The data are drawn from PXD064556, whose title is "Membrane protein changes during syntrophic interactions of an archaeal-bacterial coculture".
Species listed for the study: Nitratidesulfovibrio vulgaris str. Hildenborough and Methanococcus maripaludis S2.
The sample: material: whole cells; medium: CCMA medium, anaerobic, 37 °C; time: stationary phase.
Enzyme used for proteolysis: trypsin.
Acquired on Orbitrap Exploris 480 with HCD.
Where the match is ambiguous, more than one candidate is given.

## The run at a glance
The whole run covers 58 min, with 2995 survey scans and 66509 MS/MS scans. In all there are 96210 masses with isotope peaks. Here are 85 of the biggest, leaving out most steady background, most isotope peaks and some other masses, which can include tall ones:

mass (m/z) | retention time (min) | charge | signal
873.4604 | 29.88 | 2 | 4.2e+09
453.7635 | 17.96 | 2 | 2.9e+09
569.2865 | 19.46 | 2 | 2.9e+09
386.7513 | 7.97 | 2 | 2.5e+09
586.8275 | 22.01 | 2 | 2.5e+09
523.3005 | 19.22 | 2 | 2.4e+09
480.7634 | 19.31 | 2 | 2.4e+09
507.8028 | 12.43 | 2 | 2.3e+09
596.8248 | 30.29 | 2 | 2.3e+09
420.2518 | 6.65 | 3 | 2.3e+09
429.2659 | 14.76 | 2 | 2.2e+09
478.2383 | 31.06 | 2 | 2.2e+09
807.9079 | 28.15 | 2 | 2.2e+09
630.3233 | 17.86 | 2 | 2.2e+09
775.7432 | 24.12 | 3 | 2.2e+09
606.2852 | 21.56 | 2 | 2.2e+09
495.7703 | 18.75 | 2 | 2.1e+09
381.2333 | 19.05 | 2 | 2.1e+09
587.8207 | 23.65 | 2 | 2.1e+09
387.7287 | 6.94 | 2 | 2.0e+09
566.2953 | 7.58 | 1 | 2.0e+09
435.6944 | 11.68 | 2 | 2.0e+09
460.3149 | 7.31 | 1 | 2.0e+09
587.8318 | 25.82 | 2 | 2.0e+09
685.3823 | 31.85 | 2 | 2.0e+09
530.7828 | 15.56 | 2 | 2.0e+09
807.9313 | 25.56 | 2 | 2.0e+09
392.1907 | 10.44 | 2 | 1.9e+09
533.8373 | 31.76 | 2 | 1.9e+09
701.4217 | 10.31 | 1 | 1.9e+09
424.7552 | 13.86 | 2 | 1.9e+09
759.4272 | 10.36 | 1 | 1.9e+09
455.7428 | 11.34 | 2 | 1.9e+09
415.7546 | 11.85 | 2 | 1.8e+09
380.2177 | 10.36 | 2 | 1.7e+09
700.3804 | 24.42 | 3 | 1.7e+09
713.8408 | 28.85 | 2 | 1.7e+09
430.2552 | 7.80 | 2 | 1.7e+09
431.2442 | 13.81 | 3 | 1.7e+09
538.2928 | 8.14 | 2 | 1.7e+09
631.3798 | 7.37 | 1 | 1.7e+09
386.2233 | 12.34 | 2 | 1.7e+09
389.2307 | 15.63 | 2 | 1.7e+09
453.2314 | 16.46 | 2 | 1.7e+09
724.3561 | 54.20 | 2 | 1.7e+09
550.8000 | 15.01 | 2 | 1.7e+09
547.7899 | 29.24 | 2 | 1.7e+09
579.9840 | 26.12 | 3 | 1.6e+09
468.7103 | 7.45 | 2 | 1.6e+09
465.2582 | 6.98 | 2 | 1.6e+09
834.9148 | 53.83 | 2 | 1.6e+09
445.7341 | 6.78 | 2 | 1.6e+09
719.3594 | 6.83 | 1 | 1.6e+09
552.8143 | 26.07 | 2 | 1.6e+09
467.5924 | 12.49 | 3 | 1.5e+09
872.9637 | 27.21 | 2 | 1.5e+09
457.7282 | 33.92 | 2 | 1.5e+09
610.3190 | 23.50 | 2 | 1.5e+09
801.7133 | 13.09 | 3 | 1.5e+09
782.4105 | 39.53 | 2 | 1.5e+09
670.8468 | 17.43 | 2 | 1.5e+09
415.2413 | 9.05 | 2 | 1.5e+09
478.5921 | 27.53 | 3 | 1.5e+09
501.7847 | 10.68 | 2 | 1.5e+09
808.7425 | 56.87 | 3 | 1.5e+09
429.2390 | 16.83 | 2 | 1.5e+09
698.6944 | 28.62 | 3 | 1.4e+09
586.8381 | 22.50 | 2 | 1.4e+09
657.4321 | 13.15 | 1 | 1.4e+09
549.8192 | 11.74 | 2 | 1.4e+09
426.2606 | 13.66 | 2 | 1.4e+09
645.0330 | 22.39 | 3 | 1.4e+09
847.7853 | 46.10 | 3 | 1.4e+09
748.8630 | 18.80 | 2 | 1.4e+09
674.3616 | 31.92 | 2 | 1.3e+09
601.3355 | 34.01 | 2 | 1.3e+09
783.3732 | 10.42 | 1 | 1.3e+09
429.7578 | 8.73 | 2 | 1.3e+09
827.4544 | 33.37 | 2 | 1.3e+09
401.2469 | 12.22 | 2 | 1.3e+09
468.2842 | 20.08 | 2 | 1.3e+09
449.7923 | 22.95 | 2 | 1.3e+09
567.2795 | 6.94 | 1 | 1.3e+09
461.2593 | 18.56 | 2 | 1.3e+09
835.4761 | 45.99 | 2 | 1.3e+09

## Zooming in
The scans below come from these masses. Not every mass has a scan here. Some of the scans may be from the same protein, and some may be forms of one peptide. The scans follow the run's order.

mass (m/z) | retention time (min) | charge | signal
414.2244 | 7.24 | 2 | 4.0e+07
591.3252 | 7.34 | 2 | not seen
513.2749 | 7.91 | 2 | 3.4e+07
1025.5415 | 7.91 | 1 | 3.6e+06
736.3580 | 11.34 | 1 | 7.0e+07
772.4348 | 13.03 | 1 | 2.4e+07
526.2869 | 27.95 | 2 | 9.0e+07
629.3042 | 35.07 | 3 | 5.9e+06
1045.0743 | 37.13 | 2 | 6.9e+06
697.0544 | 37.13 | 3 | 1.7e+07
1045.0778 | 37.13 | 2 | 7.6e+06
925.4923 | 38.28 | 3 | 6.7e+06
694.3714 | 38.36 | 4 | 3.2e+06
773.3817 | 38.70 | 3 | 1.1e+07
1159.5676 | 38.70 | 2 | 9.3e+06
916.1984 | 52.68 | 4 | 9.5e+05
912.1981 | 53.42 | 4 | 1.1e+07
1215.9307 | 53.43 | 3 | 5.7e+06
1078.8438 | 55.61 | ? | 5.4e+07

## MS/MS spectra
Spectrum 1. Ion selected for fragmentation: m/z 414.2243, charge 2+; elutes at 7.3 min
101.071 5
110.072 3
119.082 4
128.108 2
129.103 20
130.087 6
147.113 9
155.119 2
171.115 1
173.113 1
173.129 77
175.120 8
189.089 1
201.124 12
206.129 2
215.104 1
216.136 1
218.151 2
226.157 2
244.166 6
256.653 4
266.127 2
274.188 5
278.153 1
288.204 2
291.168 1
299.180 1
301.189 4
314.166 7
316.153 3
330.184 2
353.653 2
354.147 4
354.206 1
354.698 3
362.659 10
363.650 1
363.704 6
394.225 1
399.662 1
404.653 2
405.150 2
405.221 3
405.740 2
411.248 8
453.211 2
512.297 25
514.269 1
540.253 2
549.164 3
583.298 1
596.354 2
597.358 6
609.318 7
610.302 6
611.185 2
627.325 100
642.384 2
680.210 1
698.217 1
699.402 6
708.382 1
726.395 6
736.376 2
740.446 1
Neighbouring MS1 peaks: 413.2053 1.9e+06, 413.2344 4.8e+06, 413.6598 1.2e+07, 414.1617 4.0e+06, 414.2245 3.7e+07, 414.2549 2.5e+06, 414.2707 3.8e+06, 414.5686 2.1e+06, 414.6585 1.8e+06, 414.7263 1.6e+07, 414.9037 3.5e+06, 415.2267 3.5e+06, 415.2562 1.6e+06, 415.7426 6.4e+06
Candidate peptides: {"TVDTHVR": "very strong"}
Source protein: Phosphate regulon transcriptional regulatory protein PhoB (phoB, Q72D47, Nitratidesulfovibrio vulgaris)
Ion assignments: 110.072 [immonium H], 173.129 [a2], 175.120 [y1], 201.124 [b2], 215.104 [int VD], 256.653 [y4++], 274.188 [y2], 314.166 [y5++], 316.153 [b3], 354.698 [y6-H2O++], 363.704 [y6++], 394.225 [y3-NH3], 405.221 [p-H2O++], 411.248 [y3], 453.211 [int VDTH], 512.297 [y4], 609.318 [y5-H2O], 610.302 [y5-NH3], 627.325 [y5], 708.382 [y6-H2O], 726.395 [y6]

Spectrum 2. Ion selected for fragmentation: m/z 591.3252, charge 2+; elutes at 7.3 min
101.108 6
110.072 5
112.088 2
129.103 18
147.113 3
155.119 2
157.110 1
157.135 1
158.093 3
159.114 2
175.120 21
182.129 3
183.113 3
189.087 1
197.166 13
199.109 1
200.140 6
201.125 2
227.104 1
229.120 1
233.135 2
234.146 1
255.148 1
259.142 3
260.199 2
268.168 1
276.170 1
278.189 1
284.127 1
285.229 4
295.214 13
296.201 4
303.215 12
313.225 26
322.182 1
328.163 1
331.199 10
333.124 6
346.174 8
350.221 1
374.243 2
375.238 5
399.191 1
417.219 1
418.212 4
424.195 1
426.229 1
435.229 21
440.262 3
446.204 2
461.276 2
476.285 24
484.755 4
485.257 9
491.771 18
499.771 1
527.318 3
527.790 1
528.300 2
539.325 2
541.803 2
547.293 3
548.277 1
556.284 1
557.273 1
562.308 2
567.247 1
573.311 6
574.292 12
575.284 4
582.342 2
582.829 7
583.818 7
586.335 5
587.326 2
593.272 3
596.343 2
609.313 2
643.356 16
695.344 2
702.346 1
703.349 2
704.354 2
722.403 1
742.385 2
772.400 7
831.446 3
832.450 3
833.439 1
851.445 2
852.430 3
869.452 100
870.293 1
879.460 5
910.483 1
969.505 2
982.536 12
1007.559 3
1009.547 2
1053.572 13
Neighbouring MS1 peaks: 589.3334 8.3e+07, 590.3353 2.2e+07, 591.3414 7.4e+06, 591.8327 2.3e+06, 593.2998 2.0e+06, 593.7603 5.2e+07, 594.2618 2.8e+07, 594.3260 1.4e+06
Candidate peptides: no confident match

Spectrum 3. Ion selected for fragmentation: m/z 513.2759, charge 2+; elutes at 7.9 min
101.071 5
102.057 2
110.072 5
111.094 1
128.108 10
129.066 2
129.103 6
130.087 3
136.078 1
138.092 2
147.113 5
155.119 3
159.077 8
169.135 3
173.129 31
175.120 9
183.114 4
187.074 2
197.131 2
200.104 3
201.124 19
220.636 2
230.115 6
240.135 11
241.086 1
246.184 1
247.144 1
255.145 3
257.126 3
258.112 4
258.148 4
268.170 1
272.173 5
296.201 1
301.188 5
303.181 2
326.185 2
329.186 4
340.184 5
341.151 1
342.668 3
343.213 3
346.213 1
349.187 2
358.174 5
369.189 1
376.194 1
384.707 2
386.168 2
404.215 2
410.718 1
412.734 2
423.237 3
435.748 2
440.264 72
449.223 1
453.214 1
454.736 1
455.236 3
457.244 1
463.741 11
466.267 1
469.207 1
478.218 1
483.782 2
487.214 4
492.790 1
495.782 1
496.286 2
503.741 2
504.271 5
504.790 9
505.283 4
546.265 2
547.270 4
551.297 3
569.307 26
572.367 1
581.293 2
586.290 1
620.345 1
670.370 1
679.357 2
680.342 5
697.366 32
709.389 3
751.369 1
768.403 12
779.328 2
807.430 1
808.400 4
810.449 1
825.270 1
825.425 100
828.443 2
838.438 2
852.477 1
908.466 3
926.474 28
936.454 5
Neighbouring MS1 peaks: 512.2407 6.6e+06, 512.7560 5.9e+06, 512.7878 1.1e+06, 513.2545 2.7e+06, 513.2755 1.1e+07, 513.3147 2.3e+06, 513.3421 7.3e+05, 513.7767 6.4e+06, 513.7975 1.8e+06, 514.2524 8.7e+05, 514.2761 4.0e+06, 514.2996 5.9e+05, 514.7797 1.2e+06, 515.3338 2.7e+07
Candidate peptides: {"VTGAQEPAPR": "very strong"}
Source protein: Phosphate regulon transcriptional regulatory protein PhoB (phoB, Q72D47, Nitratidesulfovibrio vulgaris)
Ion assignments: 101.071 [immonium Q], 102.057 [immonium E], 129.066 [int GA], 159.077 [int TG], 173.129 [a2], 175.120 [y1], 183.114 [b2-H2O], 200.104 [int AQ], 201.124 [b2], 230.115 [int TGA], 240.135 [b3-H2O], 255.145 [y2-NH3], 257.126 [int GAQ], 258.112 [int QE], 258.148 [b3], 272.173 [y2], 301.188 [a4], 326.185 [y3-NH3], 329.186 [b4], 340.184 [y6-H2O++], 343.213 [y3], 349.187 [y6++], 358.174 [int TGAQ], 376.194 [y7-NH3++], 384.707 [y7++], 386.168 [int GAQE], 404.215 [y8-H2O++], 423.237 [y4-NH3], 440.264 [y4], 454.736 [y9-H2O++], 457.244 [b5], 463.741 [y9++], 504.271 [p-H2O++], 551.297 [y5-H2O], 569.307 [y5], 586.290 [b6], 679.357 [y6-H2O], 680.342 [y6-NH3], 697.366 [y6], 768.403 [y7], 808.400 [y8-NH3], 825.425 [y8], 908.466 [y9-H2O], 926.474 [y9]
Apparently also in the isolation window: DAEKDGYVK (2+, m/z 512.75): 147.113 [y1], 187.074 [b2], 246.184 [y2], 466.267 [y4], 581.293 [y5], 709.389 [y6], 779.328 [b7], 838.438 [y7]

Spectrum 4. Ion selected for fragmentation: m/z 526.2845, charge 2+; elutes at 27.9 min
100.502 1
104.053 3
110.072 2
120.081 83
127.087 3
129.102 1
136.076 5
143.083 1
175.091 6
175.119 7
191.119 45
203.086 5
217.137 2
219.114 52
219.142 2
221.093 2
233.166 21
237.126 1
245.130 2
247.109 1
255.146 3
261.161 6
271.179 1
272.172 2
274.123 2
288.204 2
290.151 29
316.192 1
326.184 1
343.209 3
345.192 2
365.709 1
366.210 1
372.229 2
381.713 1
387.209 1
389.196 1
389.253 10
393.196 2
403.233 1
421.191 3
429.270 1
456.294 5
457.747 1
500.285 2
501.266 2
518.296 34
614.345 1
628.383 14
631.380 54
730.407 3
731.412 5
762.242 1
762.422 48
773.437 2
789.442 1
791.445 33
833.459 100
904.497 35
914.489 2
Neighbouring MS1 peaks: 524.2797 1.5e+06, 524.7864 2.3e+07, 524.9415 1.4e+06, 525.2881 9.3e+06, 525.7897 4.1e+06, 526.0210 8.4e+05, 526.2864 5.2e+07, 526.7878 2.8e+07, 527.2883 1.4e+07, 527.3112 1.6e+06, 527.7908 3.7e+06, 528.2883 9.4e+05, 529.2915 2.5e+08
Candidate peptides: {"FAAMIETIR": "very strong"}
Source protein: Phosphate regulon transcriptional regulatory protein PhoB (phoB, Q72D47, Nitratidesulfovibrio vulgaris)
Ion assignments: 104.053 [immonium M], 120.081 [immonium F], 143.083 [int AA], 175.091 [int AM-CO], 175.119 [y1], 191.119 [a2], 203.086 [int AM], 217.137 [int MI-CO], 219.114 [b2], 245.130 [int MI], 271.179 [y2-NH3], 274.123 [int AAM], 288.204 [y2], 290.151 [b3], 316.192 [y5++], 372.229 [y3-NH3], 381.713 [y6++], 387.209 [int AAMI], 389.253 [y3], 393.196 [a4], 421.191 [b4], 500.285 [y4-H2O], 501.266 [y4-NH3], 518.296 [y4], 631.380 [y5], 762.422 [y6], 833.459 [y7], 904.497 [y8]

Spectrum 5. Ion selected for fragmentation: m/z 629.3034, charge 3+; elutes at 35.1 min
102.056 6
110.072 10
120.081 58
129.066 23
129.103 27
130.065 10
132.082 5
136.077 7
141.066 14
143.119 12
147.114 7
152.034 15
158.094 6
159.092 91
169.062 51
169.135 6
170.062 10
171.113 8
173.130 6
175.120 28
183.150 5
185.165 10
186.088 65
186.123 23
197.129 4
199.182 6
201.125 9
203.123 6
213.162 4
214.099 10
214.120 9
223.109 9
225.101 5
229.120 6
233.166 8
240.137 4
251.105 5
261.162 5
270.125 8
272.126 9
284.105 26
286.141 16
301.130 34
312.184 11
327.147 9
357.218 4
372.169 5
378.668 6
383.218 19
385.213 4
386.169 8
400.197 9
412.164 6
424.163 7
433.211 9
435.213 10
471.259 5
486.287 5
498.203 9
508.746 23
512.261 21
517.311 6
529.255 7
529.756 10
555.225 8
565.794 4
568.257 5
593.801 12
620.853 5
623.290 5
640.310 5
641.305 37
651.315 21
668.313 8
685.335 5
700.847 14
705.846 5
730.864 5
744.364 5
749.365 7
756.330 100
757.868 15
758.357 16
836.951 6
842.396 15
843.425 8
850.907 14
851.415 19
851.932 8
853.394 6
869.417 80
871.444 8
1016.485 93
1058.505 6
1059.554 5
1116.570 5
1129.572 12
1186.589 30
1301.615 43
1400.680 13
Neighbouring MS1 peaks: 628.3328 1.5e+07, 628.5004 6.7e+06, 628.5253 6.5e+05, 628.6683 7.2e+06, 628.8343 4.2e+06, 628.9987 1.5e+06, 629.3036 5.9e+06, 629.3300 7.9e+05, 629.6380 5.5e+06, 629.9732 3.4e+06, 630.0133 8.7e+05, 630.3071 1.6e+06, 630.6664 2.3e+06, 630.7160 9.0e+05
Candidate peptides: {"GQWNVDGLFLDEEAHR": "very strong"}
Source protein: Phosphate regulon transcriptional regulatory protein PhoB (phoB, Q72D47, Nitratidesulfovibrio vulgaris)
Ion assignments: 102.056 [immonium E], 110.072 [immonium H], 120.081 [immonium F], 143.119 [int GL-CO], 158.094 [a2], 159.092 [immonium W], 169.062 [b2-NH3], 171.113 [int GL], 175.120 [y1], 186.088 [b2], 186.123 [int NV-CO], 201.125 [int LD-CO], 214.120 [int NV], 229.120 [int LD], 233.166 [int LF-CO], 261.162 [int LF], 272.126 [int VDG], 286.141 [int DGL], 301.130 [int WN], 312.184 [y2], 372.169 [b3], 378.668 [y6++], 383.218 [y3], 385.213 [int VDGL], 386.169 [int NVDG], 400.197 [int WNV], 433.211 [int DGLF], 435.213 [y7++], 508.746 [y8++], 512.261 [y4], 568.257 [b5-NH3], 593.801 [y10++], 641.305 [y5], 651.315 [y11++], 700.847 [y12++], 749.365 [y13-NH3++], 756.330 [y6], 757.868 [y13++], 842.396 [y14-NH3++], 850.907 [y14++], 851.415 [y7-H2O], 853.394 [b8-NH3], 869.417 [y7], 1016.485 [y8], 1129.572 [y9], 1186.589 [y10], 1301.615 [y11], 1400.680 [y12]

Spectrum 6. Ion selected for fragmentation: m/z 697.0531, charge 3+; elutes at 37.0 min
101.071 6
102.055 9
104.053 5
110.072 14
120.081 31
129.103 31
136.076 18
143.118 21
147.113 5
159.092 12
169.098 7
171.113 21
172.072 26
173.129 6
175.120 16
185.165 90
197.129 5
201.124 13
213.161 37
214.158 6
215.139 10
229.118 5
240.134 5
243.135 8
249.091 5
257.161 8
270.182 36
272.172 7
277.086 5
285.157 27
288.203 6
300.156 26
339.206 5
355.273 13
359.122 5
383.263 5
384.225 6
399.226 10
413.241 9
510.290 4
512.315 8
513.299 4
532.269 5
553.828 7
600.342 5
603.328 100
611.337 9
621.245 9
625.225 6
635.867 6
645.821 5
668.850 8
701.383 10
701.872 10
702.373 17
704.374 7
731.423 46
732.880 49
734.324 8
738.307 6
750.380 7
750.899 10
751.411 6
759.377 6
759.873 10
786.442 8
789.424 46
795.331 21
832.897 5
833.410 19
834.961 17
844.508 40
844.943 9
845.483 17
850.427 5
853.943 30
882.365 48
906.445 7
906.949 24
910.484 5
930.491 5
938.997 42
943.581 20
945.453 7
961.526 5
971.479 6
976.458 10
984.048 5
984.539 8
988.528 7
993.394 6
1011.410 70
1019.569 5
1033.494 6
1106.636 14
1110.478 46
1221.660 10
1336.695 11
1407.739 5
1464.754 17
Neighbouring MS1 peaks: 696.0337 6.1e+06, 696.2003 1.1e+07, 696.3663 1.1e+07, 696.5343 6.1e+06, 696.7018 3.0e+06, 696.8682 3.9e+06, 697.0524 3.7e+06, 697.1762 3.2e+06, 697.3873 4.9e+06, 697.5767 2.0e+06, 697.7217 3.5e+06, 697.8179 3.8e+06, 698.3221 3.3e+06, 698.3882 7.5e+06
Candidate peptides: {"IVGLELGADDYVIKPFSPR": "very strong"}
Source protein: Phosphate regulon transcriptional regulatory protein PhoB (phoB, Q72D47, Nitratidesulfovibrio vulgaris)
Ion assignments: 102.055 [immonium E], 120.081 [immonium F], 136.076 [immonium Y], 143.118 [int GL-CO], 171.113 [int GL], 175.120 [y1], 185.165 [a2], 213.161 [b2], 215.139 [int LE-CO], 243.135 [int LE], 270.182 [b3], 272.172 [y2], 300.156 [int GLE], 355.273 [a4], 359.122 [int GADD], 383.263 [b4], 399.226 [int VGLE], 413.241 [int GLEL], 512.315 [b5], 553.828 [y9++], 603.328 [y5], 611.337 [y10++], 668.850 [y11++], 704.374 [y12++], 731.423 [y6], 732.880 [y13++], 789.424 [y14++], 844.508 [y7], 844.943 [y15-H2O++], 853.943 [y15++], 910.484 [y16++], 930.491 [y17-NH3++], 938.997 [y17++], 943.581 [y8], 988.528 [y18++], 1106.636 [y9], 1221.660 [y10], 1336.695 [y11], 1407.739 [y12], 1464.754 [y13]

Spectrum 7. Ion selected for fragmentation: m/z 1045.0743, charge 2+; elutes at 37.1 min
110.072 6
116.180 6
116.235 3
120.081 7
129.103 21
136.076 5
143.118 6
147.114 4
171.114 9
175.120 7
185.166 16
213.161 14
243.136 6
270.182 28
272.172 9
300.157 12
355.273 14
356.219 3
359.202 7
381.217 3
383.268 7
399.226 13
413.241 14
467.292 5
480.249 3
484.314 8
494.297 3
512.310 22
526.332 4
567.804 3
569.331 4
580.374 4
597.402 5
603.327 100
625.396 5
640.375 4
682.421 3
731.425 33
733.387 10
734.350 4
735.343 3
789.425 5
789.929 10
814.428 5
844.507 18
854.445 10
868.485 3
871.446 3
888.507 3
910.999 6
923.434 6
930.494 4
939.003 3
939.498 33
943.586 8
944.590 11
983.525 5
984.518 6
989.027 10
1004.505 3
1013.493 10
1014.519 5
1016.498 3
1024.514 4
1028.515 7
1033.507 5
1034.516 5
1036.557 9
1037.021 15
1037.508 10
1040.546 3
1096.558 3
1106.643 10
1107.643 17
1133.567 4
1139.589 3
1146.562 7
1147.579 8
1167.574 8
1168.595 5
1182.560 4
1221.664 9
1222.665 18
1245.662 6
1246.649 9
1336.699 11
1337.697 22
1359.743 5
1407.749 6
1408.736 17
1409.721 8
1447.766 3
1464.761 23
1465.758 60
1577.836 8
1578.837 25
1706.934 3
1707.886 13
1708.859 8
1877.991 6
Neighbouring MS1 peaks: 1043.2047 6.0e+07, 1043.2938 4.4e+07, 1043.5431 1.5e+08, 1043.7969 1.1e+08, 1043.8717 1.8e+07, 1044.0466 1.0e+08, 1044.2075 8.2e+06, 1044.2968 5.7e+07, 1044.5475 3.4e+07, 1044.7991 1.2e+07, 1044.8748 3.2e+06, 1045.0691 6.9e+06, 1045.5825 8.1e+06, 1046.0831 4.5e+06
Same neutral mass as scan 6, in a different charge state and at about the same time. The peaks in common include scan 6's y8, y9, y10, y11, y12, y13, y14++ and y17++.
Candidate peptides: {"IVGLELGADDYVIKPFSPR": "very strong"}
Source protein: Phosphate regulon transcriptional regulatory protein PhoB (phoB, Q72D47, Nitratidesulfovibrio vulgaris)
Ion assignments: 120.081 [immonium F], 136.076 [immonium Y], 175.120 [y1], 185.166 [a2], 213.161 [b2], 270.182 [b3], 272.172 [y2], 300.157 [int GLE], 355.273 [a4], 356.219 [int LEL], 359.202 [y3], 383.268 [b4], 399.226 [int VGLE], 413.241 [int GLEL], 484.314 [a5], 494.297 [b5-H2O], 512.310 [b5], 597.402 [a6], 603.327 [y5], 625.396 [b6], 682.421 [b7], 731.425 [y6], 789.425 [y14++], 789.929 [y14++ isotope], 844.507 [y7], 868.485 [b9], 930.494 [y17-NH3++], 939.003 [y17++], 943.586 [y8], 983.525 [b10], 1036.557 [p-NH3++], 1106.643 [y9], 1146.562 [b11], 1221.664 [y10], 1245.662 [b12], 1336.699 [y11], 1407.749 [y12], 1464.761 [y13], 1577.836 [y14]

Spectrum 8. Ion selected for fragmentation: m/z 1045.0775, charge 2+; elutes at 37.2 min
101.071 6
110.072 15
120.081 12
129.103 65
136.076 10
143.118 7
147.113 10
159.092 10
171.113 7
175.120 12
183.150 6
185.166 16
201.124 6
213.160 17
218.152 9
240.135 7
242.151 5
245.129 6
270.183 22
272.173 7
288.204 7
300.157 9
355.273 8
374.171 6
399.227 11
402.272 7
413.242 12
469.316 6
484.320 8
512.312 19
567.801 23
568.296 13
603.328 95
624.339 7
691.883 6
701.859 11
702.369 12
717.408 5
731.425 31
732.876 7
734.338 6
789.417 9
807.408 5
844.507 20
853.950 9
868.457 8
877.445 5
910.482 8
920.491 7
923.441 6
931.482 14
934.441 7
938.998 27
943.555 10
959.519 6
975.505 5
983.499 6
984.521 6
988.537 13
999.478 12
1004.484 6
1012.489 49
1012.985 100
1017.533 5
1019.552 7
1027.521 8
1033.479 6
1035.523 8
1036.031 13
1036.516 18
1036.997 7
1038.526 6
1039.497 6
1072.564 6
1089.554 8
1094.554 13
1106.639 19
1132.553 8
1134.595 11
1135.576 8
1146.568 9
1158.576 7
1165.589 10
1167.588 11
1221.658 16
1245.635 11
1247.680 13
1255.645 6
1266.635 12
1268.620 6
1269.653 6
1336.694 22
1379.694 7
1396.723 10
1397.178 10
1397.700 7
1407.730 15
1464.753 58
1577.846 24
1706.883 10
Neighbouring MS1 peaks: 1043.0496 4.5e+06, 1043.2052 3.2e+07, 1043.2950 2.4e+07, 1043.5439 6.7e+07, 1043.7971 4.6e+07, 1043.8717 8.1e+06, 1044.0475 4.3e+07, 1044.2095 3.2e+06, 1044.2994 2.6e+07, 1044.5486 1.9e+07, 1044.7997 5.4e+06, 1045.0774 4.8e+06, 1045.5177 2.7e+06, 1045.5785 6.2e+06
Same neutral mass as scan 6, at another charge and at about the same time. Recurring here: that scan's y12, y13, y13++, y14++, y15++, y16++, y17++ and y18++.
Candidate peptides: {"IVGLELGADDYVIKPFSPR": "very strong"}
Source protein: Phosphate regulon transcriptional regulatory protein PhoB (phoB, Q72D47, Nitratidesulfovibrio vulgaris)
Ion assignments: 120.081 [immonium F], 136.076 [immonium Y], 143.118 [int GL-CO], 171.113 [int GL], 175.120 [y1], 185.166 [a2], 213.160 [b2], 242.151 [int LGA], 245.129 [int PF], 270.183 [b3], 272.173 [y2], 300.157 [int GLE], 399.227 [int VGLE], 413.242 [int GLEL], 512.312 [b5], 603.328 [y5], 731.425 [y6], 732.876 [y13++], 789.417 [y14++], 844.507 [y7], 853.950 [y15++], 910.482 [y16++], 938.998 [y17++], 983.499 [b10], 988.537 [y18++], 1106.639 [y9], 1146.568 [b11], 1221.658 [y10], 1245.635 [b12], 1336.694 [y11], 1407.730 [y12], 1464.753 [y13], 1577.846 [y14], 1706.883 [y15]
Apparently also in the isolation window: LDGRDIHIVDLPGTYSLTAYTQEEVVAR (3+, m/z 1044.54): 807.408 [b7], 920.491 [b8], 931.482 [y8], 1094.554 [y9], 1134.595 [b10], 1165.589 [y10], 1247.680 [b11], 1266.635 [y11]

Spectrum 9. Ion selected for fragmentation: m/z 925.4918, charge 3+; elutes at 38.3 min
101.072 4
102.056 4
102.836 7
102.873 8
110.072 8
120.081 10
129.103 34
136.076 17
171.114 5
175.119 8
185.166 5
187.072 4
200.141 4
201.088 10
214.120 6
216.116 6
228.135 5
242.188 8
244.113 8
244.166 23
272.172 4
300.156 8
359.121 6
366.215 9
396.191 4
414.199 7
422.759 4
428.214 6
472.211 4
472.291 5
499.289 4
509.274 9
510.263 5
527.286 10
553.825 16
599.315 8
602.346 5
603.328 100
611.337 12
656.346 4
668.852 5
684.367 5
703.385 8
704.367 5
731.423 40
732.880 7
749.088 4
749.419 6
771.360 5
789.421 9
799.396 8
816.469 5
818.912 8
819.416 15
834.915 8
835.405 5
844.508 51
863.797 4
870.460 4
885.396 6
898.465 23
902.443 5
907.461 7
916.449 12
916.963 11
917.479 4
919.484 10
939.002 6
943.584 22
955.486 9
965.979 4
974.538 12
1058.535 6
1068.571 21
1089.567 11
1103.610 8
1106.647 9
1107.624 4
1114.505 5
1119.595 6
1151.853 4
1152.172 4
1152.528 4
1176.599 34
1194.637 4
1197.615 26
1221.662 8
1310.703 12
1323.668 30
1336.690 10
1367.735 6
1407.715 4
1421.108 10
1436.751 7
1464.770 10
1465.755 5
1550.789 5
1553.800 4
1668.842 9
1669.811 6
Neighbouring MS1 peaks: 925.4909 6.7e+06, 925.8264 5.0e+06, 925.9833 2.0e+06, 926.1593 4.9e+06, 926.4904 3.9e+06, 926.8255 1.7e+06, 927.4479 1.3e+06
Compared with scan 8, the neutral mass is about 685.31 Da heavier. Shared peaks include that scan's y9, y10, y11, y12, y13, y13++, y14++ and y17++. Moved by the same mass: that scan's b2 to 898.465 (b8 here), b3 to 955.486 (b9 here), b5 to 1197.615 (b11 here).
Candidate peptides: {"GEEVDRIVGLELGADDYVIKPFSPR": "very strong"}
Source protein: Phosphate regulon transcriptional regulatory protein PhoB (phoB, Q72D47, Nitratidesulfovibrio vulgaris)
Ion assignments: 102.056 [immonium E], 120.081 [immonium F], 136.076 [immonium Y], 171.114 [int GL], 175.119 [y1], 187.072 [b2], 242.188 [int IK], 272.172 [y2], 359.121 [int GADD], 366.215 [y6++], 422.759 [y7++], 472.291 [y8++], 553.825 [y9++], 599.315 [b11++], 603.328 [y5], 611.337 [y10++], 668.852 [y11++], 684.367 [b13++], 704.367 [y12++], 731.423 [y6], 732.880 [y13++], 789.421 [y14++], 799.396 [b7], 834.915 [b16++], 844.508 [y7], 898.465 [b8], 916.449 [b17++], 919.484 [p-H2O+++], 939.002 [y17++], 943.584 [y8], 955.486 [b9], 965.979 [b18++], 1068.571 [b10], 1106.647 [y9], 1197.615 [b11], 1221.662 [y10], 1310.703 [b12], 1336.690 [y11], 1367.735 [b13], 1407.715 [y12], 1464.770 [y13], 1553.800 [b15]
Apparently also in the isolation window: EAVNLFSDGTLTGGMIPK (2+, m/z 925.48): 201.088 [b2], 244.166 [y2], 300.156 [b3], 414.199 [b4], 527.286 [b5], 703.385 [y7], 816.469 [y8], 974.538 [y10], 1089.567 [y11], 1176.599 [y12], 1323.668 [y13], 1436.751 [y14], 1550.789 [y15]

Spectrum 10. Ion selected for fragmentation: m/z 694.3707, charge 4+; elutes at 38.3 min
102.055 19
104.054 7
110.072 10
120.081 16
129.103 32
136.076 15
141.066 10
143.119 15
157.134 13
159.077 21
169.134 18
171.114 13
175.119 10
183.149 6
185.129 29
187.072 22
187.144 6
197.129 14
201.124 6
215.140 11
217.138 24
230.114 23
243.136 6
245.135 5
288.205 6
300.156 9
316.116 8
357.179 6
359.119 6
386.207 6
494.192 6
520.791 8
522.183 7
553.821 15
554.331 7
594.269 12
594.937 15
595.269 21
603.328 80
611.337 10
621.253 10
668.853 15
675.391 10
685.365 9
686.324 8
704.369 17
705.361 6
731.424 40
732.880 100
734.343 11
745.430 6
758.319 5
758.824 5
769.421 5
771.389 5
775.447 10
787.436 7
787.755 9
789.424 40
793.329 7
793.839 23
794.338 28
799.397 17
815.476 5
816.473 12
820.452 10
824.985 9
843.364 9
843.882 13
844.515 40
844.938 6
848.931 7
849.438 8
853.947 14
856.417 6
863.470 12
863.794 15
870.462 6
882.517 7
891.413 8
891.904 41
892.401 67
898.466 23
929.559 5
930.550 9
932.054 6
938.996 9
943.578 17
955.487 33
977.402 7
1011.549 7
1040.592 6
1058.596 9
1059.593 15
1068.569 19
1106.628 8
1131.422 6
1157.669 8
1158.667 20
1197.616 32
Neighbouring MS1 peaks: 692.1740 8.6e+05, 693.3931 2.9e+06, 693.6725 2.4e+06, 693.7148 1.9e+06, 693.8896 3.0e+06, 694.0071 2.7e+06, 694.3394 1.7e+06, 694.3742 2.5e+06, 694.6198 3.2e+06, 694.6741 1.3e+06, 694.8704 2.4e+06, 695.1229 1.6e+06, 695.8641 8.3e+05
Same neutral mass as scan 9, in a different charge state and at about the same time. The peaks in common include scan 9's y8, y9++, y10++, y11++, y12++, y13++, y14++ and y17++.
Candidate peptides: {"GEEVDRIVGLELGADDYVIKPFSPR": "very strong"}
Source protein: Phosphate regulon transcriptional regulatory protein PhoB (phoB, Q72D47, Nitratidesulfovibrio vulgaris)
Ion assignments: 102.055 [immonium E], 120.081 [immonium F], 136.076 [immonium Y], 143.119 [int GL-CO], 159.077 [a2], 171.114 [int GL], 175.119 [y1], 187.072 [b2], 215.140 [int LE-CO], 243.136 [int LE], 300.156 [int GLE], 316.116 [b3], 357.179 [int LGAD], 359.119 [int GADD], 553.821 [y9++], 603.328 [y5], 611.337 [y10++], 668.853 [y11++], 704.369 [y12++], 731.424 [y6], 732.880 [y13++], 787.436 [y21+++], 789.424 [y14++], 799.397 [b7], 820.452 [y22+++], 844.515 [y7], 844.938 [y15-H2O++], 853.947 [y15++], 863.470 [y23+++], 898.466 [b8], 938.996 [y17++], 943.578 [y8], 955.487 [b9], 1068.569 [b10], 1197.616 [b11]

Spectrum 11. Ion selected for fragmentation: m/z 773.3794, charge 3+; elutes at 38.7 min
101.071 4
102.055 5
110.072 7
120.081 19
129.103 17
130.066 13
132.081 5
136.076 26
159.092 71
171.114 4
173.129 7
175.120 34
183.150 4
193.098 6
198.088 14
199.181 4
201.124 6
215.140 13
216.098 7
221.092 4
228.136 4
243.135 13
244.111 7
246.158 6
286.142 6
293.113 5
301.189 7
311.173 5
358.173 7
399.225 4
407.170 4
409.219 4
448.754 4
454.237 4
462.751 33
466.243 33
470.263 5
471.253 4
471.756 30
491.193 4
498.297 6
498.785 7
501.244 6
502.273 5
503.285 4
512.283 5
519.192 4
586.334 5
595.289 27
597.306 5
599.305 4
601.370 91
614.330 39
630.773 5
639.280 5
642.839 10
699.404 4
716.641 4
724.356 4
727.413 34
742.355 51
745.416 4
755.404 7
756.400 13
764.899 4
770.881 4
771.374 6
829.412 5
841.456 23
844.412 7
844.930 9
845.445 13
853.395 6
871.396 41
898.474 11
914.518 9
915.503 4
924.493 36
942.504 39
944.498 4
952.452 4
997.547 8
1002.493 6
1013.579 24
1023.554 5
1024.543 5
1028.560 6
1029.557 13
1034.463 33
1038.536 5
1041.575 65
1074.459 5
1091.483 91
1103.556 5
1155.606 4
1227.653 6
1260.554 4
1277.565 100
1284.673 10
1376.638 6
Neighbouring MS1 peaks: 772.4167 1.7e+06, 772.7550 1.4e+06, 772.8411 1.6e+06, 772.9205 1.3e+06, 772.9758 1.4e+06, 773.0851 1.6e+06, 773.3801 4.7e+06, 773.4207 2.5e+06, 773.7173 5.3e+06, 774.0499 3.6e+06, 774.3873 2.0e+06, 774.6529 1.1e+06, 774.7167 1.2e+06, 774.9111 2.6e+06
Candidate peptides: {"TRDQLLNTVWGYEFEGYAR": "very strong"}
Source protein: Phosphate regulon transcriptional regulatory protein PhoB (phoB, Q72D47, Nitratidesulfovibrio vulgaris)
Ion assignments: 101.071 [immonium Q], 102.055 [immonium E], 120.081 [immonium F], 136.076 [immonium Y], 159.092 [immonium W], 173.129 [int TV-CO], 175.120 [y1], 193.098 [int GY-CO], 198.088 [int NT-H2O], 201.124 [int TV], 216.098 [int NT], 221.092 [int GY], 228.136 [int LN], 244.111 [int WG], 246.158 [y2], 293.113 [int YE], 407.170 [int WGY], 409.219 [y3], 462.751 [b8-H2O++], 466.243 [y4], 470.263 [int DQLL], 471.756 [b8++], 501.244 [b4], 512.283 [b9-H2O++], 586.334 [a5], 595.289 [y5], 597.306 [b5-NH3], 614.330 [b5], 630.773 [y10-NH3++], 639.280 [y10++], 642.839 [b11++], 727.413 [b6], 742.355 [y6], 841.456 [b7], 853.395 [y7-H2O], 871.396 [y7], 924.493 [b8-H2O], 942.504 [b8], 1013.579 [a9], 1023.554 [b9-H2O], 1024.543 [b9-NH3], 1034.463 [y8], 1041.575 [b9], 1074.459 [y9-NH3], 1091.483 [y9], 1227.653 [b10], 1277.565 [y10], 1284.673 [b11], 1376.638 [y11]

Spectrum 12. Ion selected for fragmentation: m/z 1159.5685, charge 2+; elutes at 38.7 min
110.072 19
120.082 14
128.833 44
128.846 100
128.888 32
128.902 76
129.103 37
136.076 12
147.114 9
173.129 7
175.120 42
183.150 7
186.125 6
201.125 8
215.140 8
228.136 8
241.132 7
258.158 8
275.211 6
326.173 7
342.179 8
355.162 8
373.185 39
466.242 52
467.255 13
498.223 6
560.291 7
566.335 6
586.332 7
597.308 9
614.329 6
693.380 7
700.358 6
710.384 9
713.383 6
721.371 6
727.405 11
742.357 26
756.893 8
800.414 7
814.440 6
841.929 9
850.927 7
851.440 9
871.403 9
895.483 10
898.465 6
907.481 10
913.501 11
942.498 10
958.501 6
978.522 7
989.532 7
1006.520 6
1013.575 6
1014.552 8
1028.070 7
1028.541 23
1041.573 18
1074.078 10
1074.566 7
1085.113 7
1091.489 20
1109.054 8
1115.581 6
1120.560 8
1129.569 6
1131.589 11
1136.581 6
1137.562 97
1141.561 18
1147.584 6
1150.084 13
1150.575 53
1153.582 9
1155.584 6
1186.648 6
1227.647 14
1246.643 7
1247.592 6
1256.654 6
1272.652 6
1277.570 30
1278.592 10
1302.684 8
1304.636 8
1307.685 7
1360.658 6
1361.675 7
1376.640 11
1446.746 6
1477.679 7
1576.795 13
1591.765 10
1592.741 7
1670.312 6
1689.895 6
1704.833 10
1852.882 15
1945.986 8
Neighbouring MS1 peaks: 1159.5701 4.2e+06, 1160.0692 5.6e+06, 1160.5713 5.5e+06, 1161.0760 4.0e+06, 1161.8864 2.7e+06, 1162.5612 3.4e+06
The same neutral mass as scan 11, in a different charge state and at about the same time. The peaks in common include that scan's b10, y1, y4, y6, y7, y9, y10 and y11.
Candidate peptides: {"TRDQLLNTVWGYEFEGYAR": "very strong"}
Source protein: Phosphate regulon transcriptional regulatory protein PhoB (phoB, Q72D47, Nitratidesulfovibrio vulgaris)
Ion assignments: 120.082 [immonium F], 136.076 [immonium Y], 175.120 [y1], 241.132 [b2-NH3], 258.158 [b2], 373.185 [b3], 466.242 [y4], 586.332 [a5], 597.308 [b5-NH3], 614.329 [b5], 710.384 [b6-NH3], 727.405 [b6], 742.357 [y6], 871.403 [y7], 942.498 [b8], 1013.575 [a9], 1041.573 [b9], 1091.489 [y9], 1109.054 [y18++], 1150.575 [p-H2O++], 1227.647 [b10], 1277.570 [y10], 1376.640 [y11], 1477.679 [y12], 1576.795 [b13], 1704.833 [y14], 1852.882 [b15], 1945.986 [y16]

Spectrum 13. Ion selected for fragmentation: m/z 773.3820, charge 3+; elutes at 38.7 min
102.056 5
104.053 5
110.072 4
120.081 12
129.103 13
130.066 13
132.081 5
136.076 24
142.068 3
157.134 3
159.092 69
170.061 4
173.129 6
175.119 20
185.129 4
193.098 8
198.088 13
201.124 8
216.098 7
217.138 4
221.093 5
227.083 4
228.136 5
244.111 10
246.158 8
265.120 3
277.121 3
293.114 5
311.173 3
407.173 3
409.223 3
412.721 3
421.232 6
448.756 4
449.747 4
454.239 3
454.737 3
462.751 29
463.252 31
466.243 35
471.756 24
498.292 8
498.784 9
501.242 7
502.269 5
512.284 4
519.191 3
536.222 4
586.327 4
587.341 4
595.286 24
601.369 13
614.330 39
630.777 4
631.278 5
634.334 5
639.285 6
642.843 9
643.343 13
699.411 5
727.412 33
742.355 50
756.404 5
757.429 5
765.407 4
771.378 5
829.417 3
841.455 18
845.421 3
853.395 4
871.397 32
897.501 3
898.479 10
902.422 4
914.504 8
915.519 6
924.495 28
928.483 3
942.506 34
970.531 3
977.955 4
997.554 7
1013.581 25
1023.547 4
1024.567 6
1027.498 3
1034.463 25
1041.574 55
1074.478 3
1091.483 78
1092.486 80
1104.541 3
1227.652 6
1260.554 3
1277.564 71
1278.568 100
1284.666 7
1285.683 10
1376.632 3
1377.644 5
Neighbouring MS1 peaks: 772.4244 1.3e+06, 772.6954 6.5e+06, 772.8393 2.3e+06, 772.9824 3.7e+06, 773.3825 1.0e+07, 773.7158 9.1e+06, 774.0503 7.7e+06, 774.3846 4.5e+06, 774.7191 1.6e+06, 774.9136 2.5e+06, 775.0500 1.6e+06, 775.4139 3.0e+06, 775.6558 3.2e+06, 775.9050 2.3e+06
The same neutral mass as scan 12, in a different charge state and at about the same time. Recurring here: scan 12's b10, y1, y4, y6, y7, y9, y10 and y11.
Candidate peptides: {"TRDQLLNTVWGYEFEGYAR": "very strong"}
Source protein: Phosphate regulon transcriptional regulatory protein PhoB (phoB, Q72D47, Nitratidesulfovibrio vulgaris)
Ion assignments: 102.056 [immonium E], 120.081 [immonium F], 136.076 [immonium Y], 159.092 [immonium W], 173.129 [int TV-CO], 175.119 [y1], 193.098 [int GY-CO], 198.088 [int NT-H2O], 201.124 [int TV], 216.098 [int NT], 221.093 [int GY], 228.136 [int LN], 244.111 [int WG], 246.158 [y2], 265.120 [int YE-CO], 277.121 [int EF], 293.114 [int YE], 407.173 [int WGY], 409.223 [y3], 412.721 [b7-NH3++], 421.232 [b7++], 462.751 [b8-H2O++], 463.252 [b8-H2O++ isotope], 466.243 [y4], 471.756 [b8++], 501.242 [b4], 512.284 [b9-H2O++], 595.286 [y5], 614.330 [b5], 630.777 [y10-NH3++], 631.278 [y10-NH3++ isotope], 634.334 [b11-NH3++], 639.285 [y10++], 642.843 [b11++], 643.343 [b11++ isotope], 727.412 [b6], 742.355 [y6], 841.455 [b7], 853.395 [y7-H2O], 871.397 [y7], 914.504 [a8], 924.495 [b8-H2O], 942.506 [b8], 1013.581 [a9], 1034.463 [y8], 1041.574 [b9], 1091.483 [y9], 1092.486 [y9 isotope], 1227.652 [b10], 1277.564 [y10], 1278.568 [y10 isotope], 1284.666 [b11], 1376.632 [y11], 1377.644 [y11 isotope]

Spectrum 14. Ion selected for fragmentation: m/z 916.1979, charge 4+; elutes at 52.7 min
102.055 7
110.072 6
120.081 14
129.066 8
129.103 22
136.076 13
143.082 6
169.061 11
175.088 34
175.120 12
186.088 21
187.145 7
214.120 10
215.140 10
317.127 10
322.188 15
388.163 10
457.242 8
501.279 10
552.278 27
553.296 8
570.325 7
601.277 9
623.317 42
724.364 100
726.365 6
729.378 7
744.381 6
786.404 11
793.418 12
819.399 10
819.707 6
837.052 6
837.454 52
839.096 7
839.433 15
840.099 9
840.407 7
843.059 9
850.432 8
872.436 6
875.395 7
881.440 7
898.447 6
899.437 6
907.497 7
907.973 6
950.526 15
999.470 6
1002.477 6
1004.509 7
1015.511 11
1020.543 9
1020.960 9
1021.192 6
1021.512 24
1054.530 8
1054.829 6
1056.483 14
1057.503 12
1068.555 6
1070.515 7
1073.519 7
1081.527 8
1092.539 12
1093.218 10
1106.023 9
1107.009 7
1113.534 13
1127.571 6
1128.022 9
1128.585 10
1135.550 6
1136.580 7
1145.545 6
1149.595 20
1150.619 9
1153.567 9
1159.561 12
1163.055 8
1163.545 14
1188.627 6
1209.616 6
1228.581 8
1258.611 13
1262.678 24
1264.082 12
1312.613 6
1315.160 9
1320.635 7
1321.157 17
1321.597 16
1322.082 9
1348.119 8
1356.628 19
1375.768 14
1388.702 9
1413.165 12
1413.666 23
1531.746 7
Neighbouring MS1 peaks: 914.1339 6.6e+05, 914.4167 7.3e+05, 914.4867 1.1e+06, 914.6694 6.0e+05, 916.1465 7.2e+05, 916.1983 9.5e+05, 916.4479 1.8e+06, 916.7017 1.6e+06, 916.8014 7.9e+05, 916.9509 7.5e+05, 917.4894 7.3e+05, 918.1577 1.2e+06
Candidate peptides: {"GQW[Oxidation]NVDGLFLDEEAHRVEVDGEEALLTATEFR": "strong"}
Source protein: Phosphate regulon transcriptional regulatory protein PhoB (phoB, Q72D47, Nitratidesulfovibrio vulgaris)
Ion assignments: 102.055 [immonium E], 110.072 [immonium H], 120.081 [immonium F], 169.061 [b2-NH3], 175.120 [y1], 186.088 [b2], 187.145 [int LT-CO], 214.120 [int NV], 215.140 [int LT], 317.127 [int W[Oxidation]N], 322.188 [y2], 388.163 [b3], 552.278 [y4], 601.277 [b5], 623.317 [y5], 724.364 [y6], 726.365 [y13++], 837.454 [y7], 840.407 [y15++], 881.440 [y16-NH3++], 950.526 [y8], 1056.483 [b18++], 1106.023 [b19++], 1127.571 [y20-H2O++], 1136.580 [y20++], 1150.619 [y10], 1159.561 [y30+++], 1163.545 [b20++], 1258.611 [y22++], 1312.613 [b23-NH3++], 1315.160 [y23++], 1348.119 [b24-NH3++], 1356.628 [b24++], 1388.702 [y24++], 1413.165 [b25++], 1413.666 [b25++ isotope]

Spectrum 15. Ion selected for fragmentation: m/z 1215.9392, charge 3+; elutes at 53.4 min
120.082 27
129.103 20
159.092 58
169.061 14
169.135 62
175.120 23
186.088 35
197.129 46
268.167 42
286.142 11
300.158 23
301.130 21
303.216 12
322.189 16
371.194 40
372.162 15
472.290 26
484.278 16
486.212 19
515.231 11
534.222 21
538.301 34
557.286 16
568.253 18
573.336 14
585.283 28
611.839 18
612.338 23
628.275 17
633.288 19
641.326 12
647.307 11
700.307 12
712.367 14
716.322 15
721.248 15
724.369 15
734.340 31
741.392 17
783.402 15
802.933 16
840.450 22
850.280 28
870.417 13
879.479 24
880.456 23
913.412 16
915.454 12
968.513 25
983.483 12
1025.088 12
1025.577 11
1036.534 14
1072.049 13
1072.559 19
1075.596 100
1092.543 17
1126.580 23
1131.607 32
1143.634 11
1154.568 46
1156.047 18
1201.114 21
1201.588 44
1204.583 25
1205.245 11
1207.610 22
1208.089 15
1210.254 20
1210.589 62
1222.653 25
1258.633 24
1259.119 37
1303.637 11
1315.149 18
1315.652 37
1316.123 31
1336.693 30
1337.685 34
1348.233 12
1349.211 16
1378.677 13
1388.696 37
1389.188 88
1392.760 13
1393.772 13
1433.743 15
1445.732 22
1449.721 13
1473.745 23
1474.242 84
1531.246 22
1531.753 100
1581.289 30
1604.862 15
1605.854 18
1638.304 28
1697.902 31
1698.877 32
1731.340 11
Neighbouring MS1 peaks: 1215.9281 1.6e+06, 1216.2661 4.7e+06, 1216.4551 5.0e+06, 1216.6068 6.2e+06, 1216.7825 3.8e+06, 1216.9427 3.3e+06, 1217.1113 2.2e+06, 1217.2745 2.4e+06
Relative to scan 14, the neutral mass is about 15.97 Da lighter. The peaks in common include scan 14's b2, y1, y2, y6, y23++ and y24++.
Candidate peptides: {"GQWNVDGLFLDEEAHRVEVDGEEALLTATEFR": "strong"}
Source protein: Phosphate regulon transcriptional regulatory protein PhoB (phoB, Q72D47, Nitratidesulfovibrio vulgaris)
Ion assignments: 120.082 [immonium F], 159.092 [immonium W], 169.061 [b2-NH3], 175.120 [y1], 186.088 [b2], 322.189 [y2], 486.212 [b4], 557.286 [a5], 568.253 [b5-NH3], 585.283 [b5], 700.307 [b6], 724.369 [y6], 870.417 [b8], 1036.534 [y18++], 1072.049 [y19++], 1072.559 [y19++ isotope], 1210.254 [p-NH3+++], 1210.589 [p-NH3+++ isotope], 1315.149 [y23++], 1315.652 [y23++ isotope], 1336.693 [y12], 1388.696 [y24++], 1389.188 [y24++ isotope], 1473.745 [y26++], 1531.246 [y27++]

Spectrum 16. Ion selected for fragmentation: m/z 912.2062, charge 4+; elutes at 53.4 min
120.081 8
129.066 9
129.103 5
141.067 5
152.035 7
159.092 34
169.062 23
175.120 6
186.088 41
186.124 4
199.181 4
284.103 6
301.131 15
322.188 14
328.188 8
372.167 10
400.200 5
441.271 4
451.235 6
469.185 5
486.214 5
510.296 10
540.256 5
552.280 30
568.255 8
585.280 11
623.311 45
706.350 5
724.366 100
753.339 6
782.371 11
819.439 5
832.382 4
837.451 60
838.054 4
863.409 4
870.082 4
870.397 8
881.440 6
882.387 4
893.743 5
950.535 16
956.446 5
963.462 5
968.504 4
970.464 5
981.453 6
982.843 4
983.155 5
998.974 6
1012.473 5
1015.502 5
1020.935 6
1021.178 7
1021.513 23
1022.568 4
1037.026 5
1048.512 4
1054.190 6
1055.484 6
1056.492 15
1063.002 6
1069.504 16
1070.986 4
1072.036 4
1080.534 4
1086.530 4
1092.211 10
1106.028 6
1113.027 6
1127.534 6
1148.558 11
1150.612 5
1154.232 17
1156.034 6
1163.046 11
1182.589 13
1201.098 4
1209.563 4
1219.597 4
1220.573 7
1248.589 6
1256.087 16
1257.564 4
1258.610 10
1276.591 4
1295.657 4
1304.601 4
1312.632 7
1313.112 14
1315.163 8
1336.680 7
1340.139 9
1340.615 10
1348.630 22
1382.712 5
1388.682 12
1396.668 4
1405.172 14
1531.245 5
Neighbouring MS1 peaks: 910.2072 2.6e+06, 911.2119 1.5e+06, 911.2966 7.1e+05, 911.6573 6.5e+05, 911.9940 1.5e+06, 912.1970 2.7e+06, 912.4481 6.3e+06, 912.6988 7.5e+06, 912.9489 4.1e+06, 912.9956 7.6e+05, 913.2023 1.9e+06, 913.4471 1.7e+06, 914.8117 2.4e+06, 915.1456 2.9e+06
Same neutral mass as scan 15, at another charge and at about the same time. Recurring here: scan 15's y1, y2, y6, y12, y19++, y23++, y24++ and y27++.
Candidate peptides: {"GQWNVDGLFLDEEAHRVEVDGEEALLTATEFR": "strong"}
Source protein: Phosphate regulon transcriptional regulatory protein PhoB (phoB, Q72D47, Nitratidesulfovibrio vulgaris)
Ion assignments: 120.081 [immonium F], 159.092 [immonium W], 169.062 [b2-NH3], 175.120 [y1], 186.088 [b2], 301.131 [int WN], 322.188 [y2], 372.167 [b3], 400.200 [int WNV], 451.235 [y3], 469.185 [b4-NH3], 486.214 [b4], 552.280 [y4], 568.255 [b5-NH3], 585.280 [b5], 623.311 [y5], 706.350 [y6-H2O], 724.366 [y6], 819.439 [y7-H2O], 837.451 [y7], 870.397 [b8], 881.440 [y16-NH3++], 950.535 [y8], 1021.178 [y27+++], 1021.513 [y27+++ isotope], 1048.512 [b18++], 1054.190 [y28+++], 1072.036 [y19++], 1092.211 [y29+++], 1150.612 [y10], 1154.232 [y30+++], 1201.098 [y21++], 1248.589 [b22++], 1258.610 [y22++], 1304.601 [b23-NH3++], 1313.112 [b23++], 1315.163 [y23++], 1336.680 [y12], 1348.630 [b24++], 1388.682 [y24++], 1396.668 [b25-NH3++], 1405.172 [b25++], 1531.245 [y27++]
Apparently also in the isolation window: DVILSIIGMVGADGATYK (2+, m/z 911.99): 328.188 [b3], 441.271 [b4], 782.371 [y8], 1069.504 [y11], 1182.589 [y12], 1382.712 [y14]

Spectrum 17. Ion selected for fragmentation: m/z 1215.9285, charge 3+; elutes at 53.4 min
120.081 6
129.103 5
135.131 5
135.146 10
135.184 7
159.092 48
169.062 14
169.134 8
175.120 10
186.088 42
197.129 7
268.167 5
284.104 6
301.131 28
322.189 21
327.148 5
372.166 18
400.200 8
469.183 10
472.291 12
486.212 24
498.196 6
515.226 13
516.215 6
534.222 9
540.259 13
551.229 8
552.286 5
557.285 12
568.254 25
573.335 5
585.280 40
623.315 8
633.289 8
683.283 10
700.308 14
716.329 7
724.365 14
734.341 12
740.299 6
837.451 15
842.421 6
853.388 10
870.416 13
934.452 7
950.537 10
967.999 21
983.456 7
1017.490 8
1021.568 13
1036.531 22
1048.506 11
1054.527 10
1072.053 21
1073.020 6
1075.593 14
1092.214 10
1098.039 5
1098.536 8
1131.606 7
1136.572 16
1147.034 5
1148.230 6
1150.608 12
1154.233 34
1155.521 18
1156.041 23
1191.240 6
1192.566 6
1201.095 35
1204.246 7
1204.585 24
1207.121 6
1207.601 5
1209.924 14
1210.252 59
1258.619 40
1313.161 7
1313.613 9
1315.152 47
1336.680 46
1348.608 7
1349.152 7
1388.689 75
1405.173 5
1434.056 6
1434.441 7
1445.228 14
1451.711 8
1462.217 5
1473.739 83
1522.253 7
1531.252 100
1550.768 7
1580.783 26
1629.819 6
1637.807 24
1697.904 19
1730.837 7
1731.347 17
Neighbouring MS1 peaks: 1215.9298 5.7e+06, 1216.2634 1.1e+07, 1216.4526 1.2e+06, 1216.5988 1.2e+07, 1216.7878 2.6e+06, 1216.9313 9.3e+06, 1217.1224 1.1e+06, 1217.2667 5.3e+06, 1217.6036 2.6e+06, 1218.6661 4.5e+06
The same neutral mass as scan 16, at another charge and at about the same time. Recurring here: that scan's y19++, y21++, y22++, y23++, y24++, y27++, y29+++ and y30+++.
Candidate peptides: {"GQWNVDGLFLDEEAHRVEVDGEEALLTATEFR": "very strong"}
Source protein: Phosphate regulon transcriptional regulatory protein PhoB (phoB, Q72D47, Nitratidesulfovibrio vulgaris)
Ion assignments: 120.081 [immonium F], 159.092 [immonium W], 169.062 [b2-NH3], 175.120 [y1], 186.088 [b2], 301.131 [int WN], 322.189 [y2], 372.166 [b3], 400.200 [int WNV], 469.183 [b4-NH3], 486.212 [b4], 515.226 [int WNVD], 552.286 [y4], 557.285 [a5], 568.254 [b5-NH3], 585.280 [b5], 623.315 [y5], 683.283 [b6-NH3], 700.308 [b6], 724.365 [y6], 740.299 [b7-NH3], 837.451 [y7], 842.421 [a8], 853.388 [b8-NH3], 870.416 [b8], 934.452 [b16++], 950.537 [y8], 967.999 [y17++], 1017.490 [b9], 1021.568 [y9], 1036.531 [y18++], 1048.506 [b18++], 1072.053 [y19++], 1092.214 [y29+++], 1098.039 [b19++], 1098.536 [b19++ isotope], 1136.572 [y20++], 1147.034 [b20-NH3++], 1150.608 [y10], 1154.233 [y30+++], 1192.566 [y21-NH3++], 1201.095 [y21++], 1209.924 [p-H2O+++], 1210.252 [p-NH3+++], 1258.619 [y22++], 1315.152 [y23++], 1336.680 [y12], 1348.608 [b24++], 1388.689 [y24++], 1405.173 [b25++], 1445.228 [y25++], 1451.711 [y13], 1473.739 [y26++], 1522.253 [y27-H2O++], 1531.252 [y27++], 1550.768 [y14], 1580.783 [y28++], 1637.807 [y29++], 1730.837 [y30++], 1731.347 [y30++ isotope]

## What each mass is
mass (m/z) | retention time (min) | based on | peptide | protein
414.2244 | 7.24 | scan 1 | TVDTHVR | phoB
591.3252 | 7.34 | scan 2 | not assigned | -
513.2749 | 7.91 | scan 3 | VTGAQEPAPR | phoB
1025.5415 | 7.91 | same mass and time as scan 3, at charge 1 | VTGAQEPAPR | phoB
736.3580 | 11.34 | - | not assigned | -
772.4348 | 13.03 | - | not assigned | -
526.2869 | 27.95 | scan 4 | FAAMIETIR | phoB
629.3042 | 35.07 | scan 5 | GQWNVDGLFLDEEAHR | phoB
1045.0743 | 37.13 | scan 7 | IVGLELGADDYVIKPFSPR | phoB
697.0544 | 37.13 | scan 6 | IVGLELGADDYVIKPFSPR | phoB
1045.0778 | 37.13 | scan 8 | IVGLELGADDYVIKPFSPR | phoB
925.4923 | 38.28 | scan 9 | GEEVDRIVGLELGADDYVIKPFSPR | phoB
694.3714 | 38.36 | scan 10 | GEEVDRIVGLELGADDYVIKPFSPR | phoB
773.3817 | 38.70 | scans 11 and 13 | TRDQLLNTVWGYEFEGYAR | phoB
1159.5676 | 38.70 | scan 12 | TRDQLLNTVWGYEFEGYAR | phoB
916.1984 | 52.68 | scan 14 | GQW[Oxidation]NVDGLFLDEEAHRVEVDGEEALLTATEFR | phoB
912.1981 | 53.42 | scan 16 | GQWNVDGLFLDEEAHRVEVDGEEALLTATEFR | phoB
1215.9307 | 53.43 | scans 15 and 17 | GQWNVDGLFLDEEAHRVEVDGEEALLTATEFR | phoB
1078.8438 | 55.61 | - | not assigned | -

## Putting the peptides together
- Scans 1, 3, 4, 5, 6, 7, 8, 9, 10, 11, 12, 13, 14, 15, 16 and 17: 8 peptides of Phosphate regulon transcriptional regulatory protein PhoB (phoB, Q72D47, Nitratidesulfovibrio vulgaris). These scans cover residues 87-111, 124-165, 179-204 and 213-221 of its 229 residues.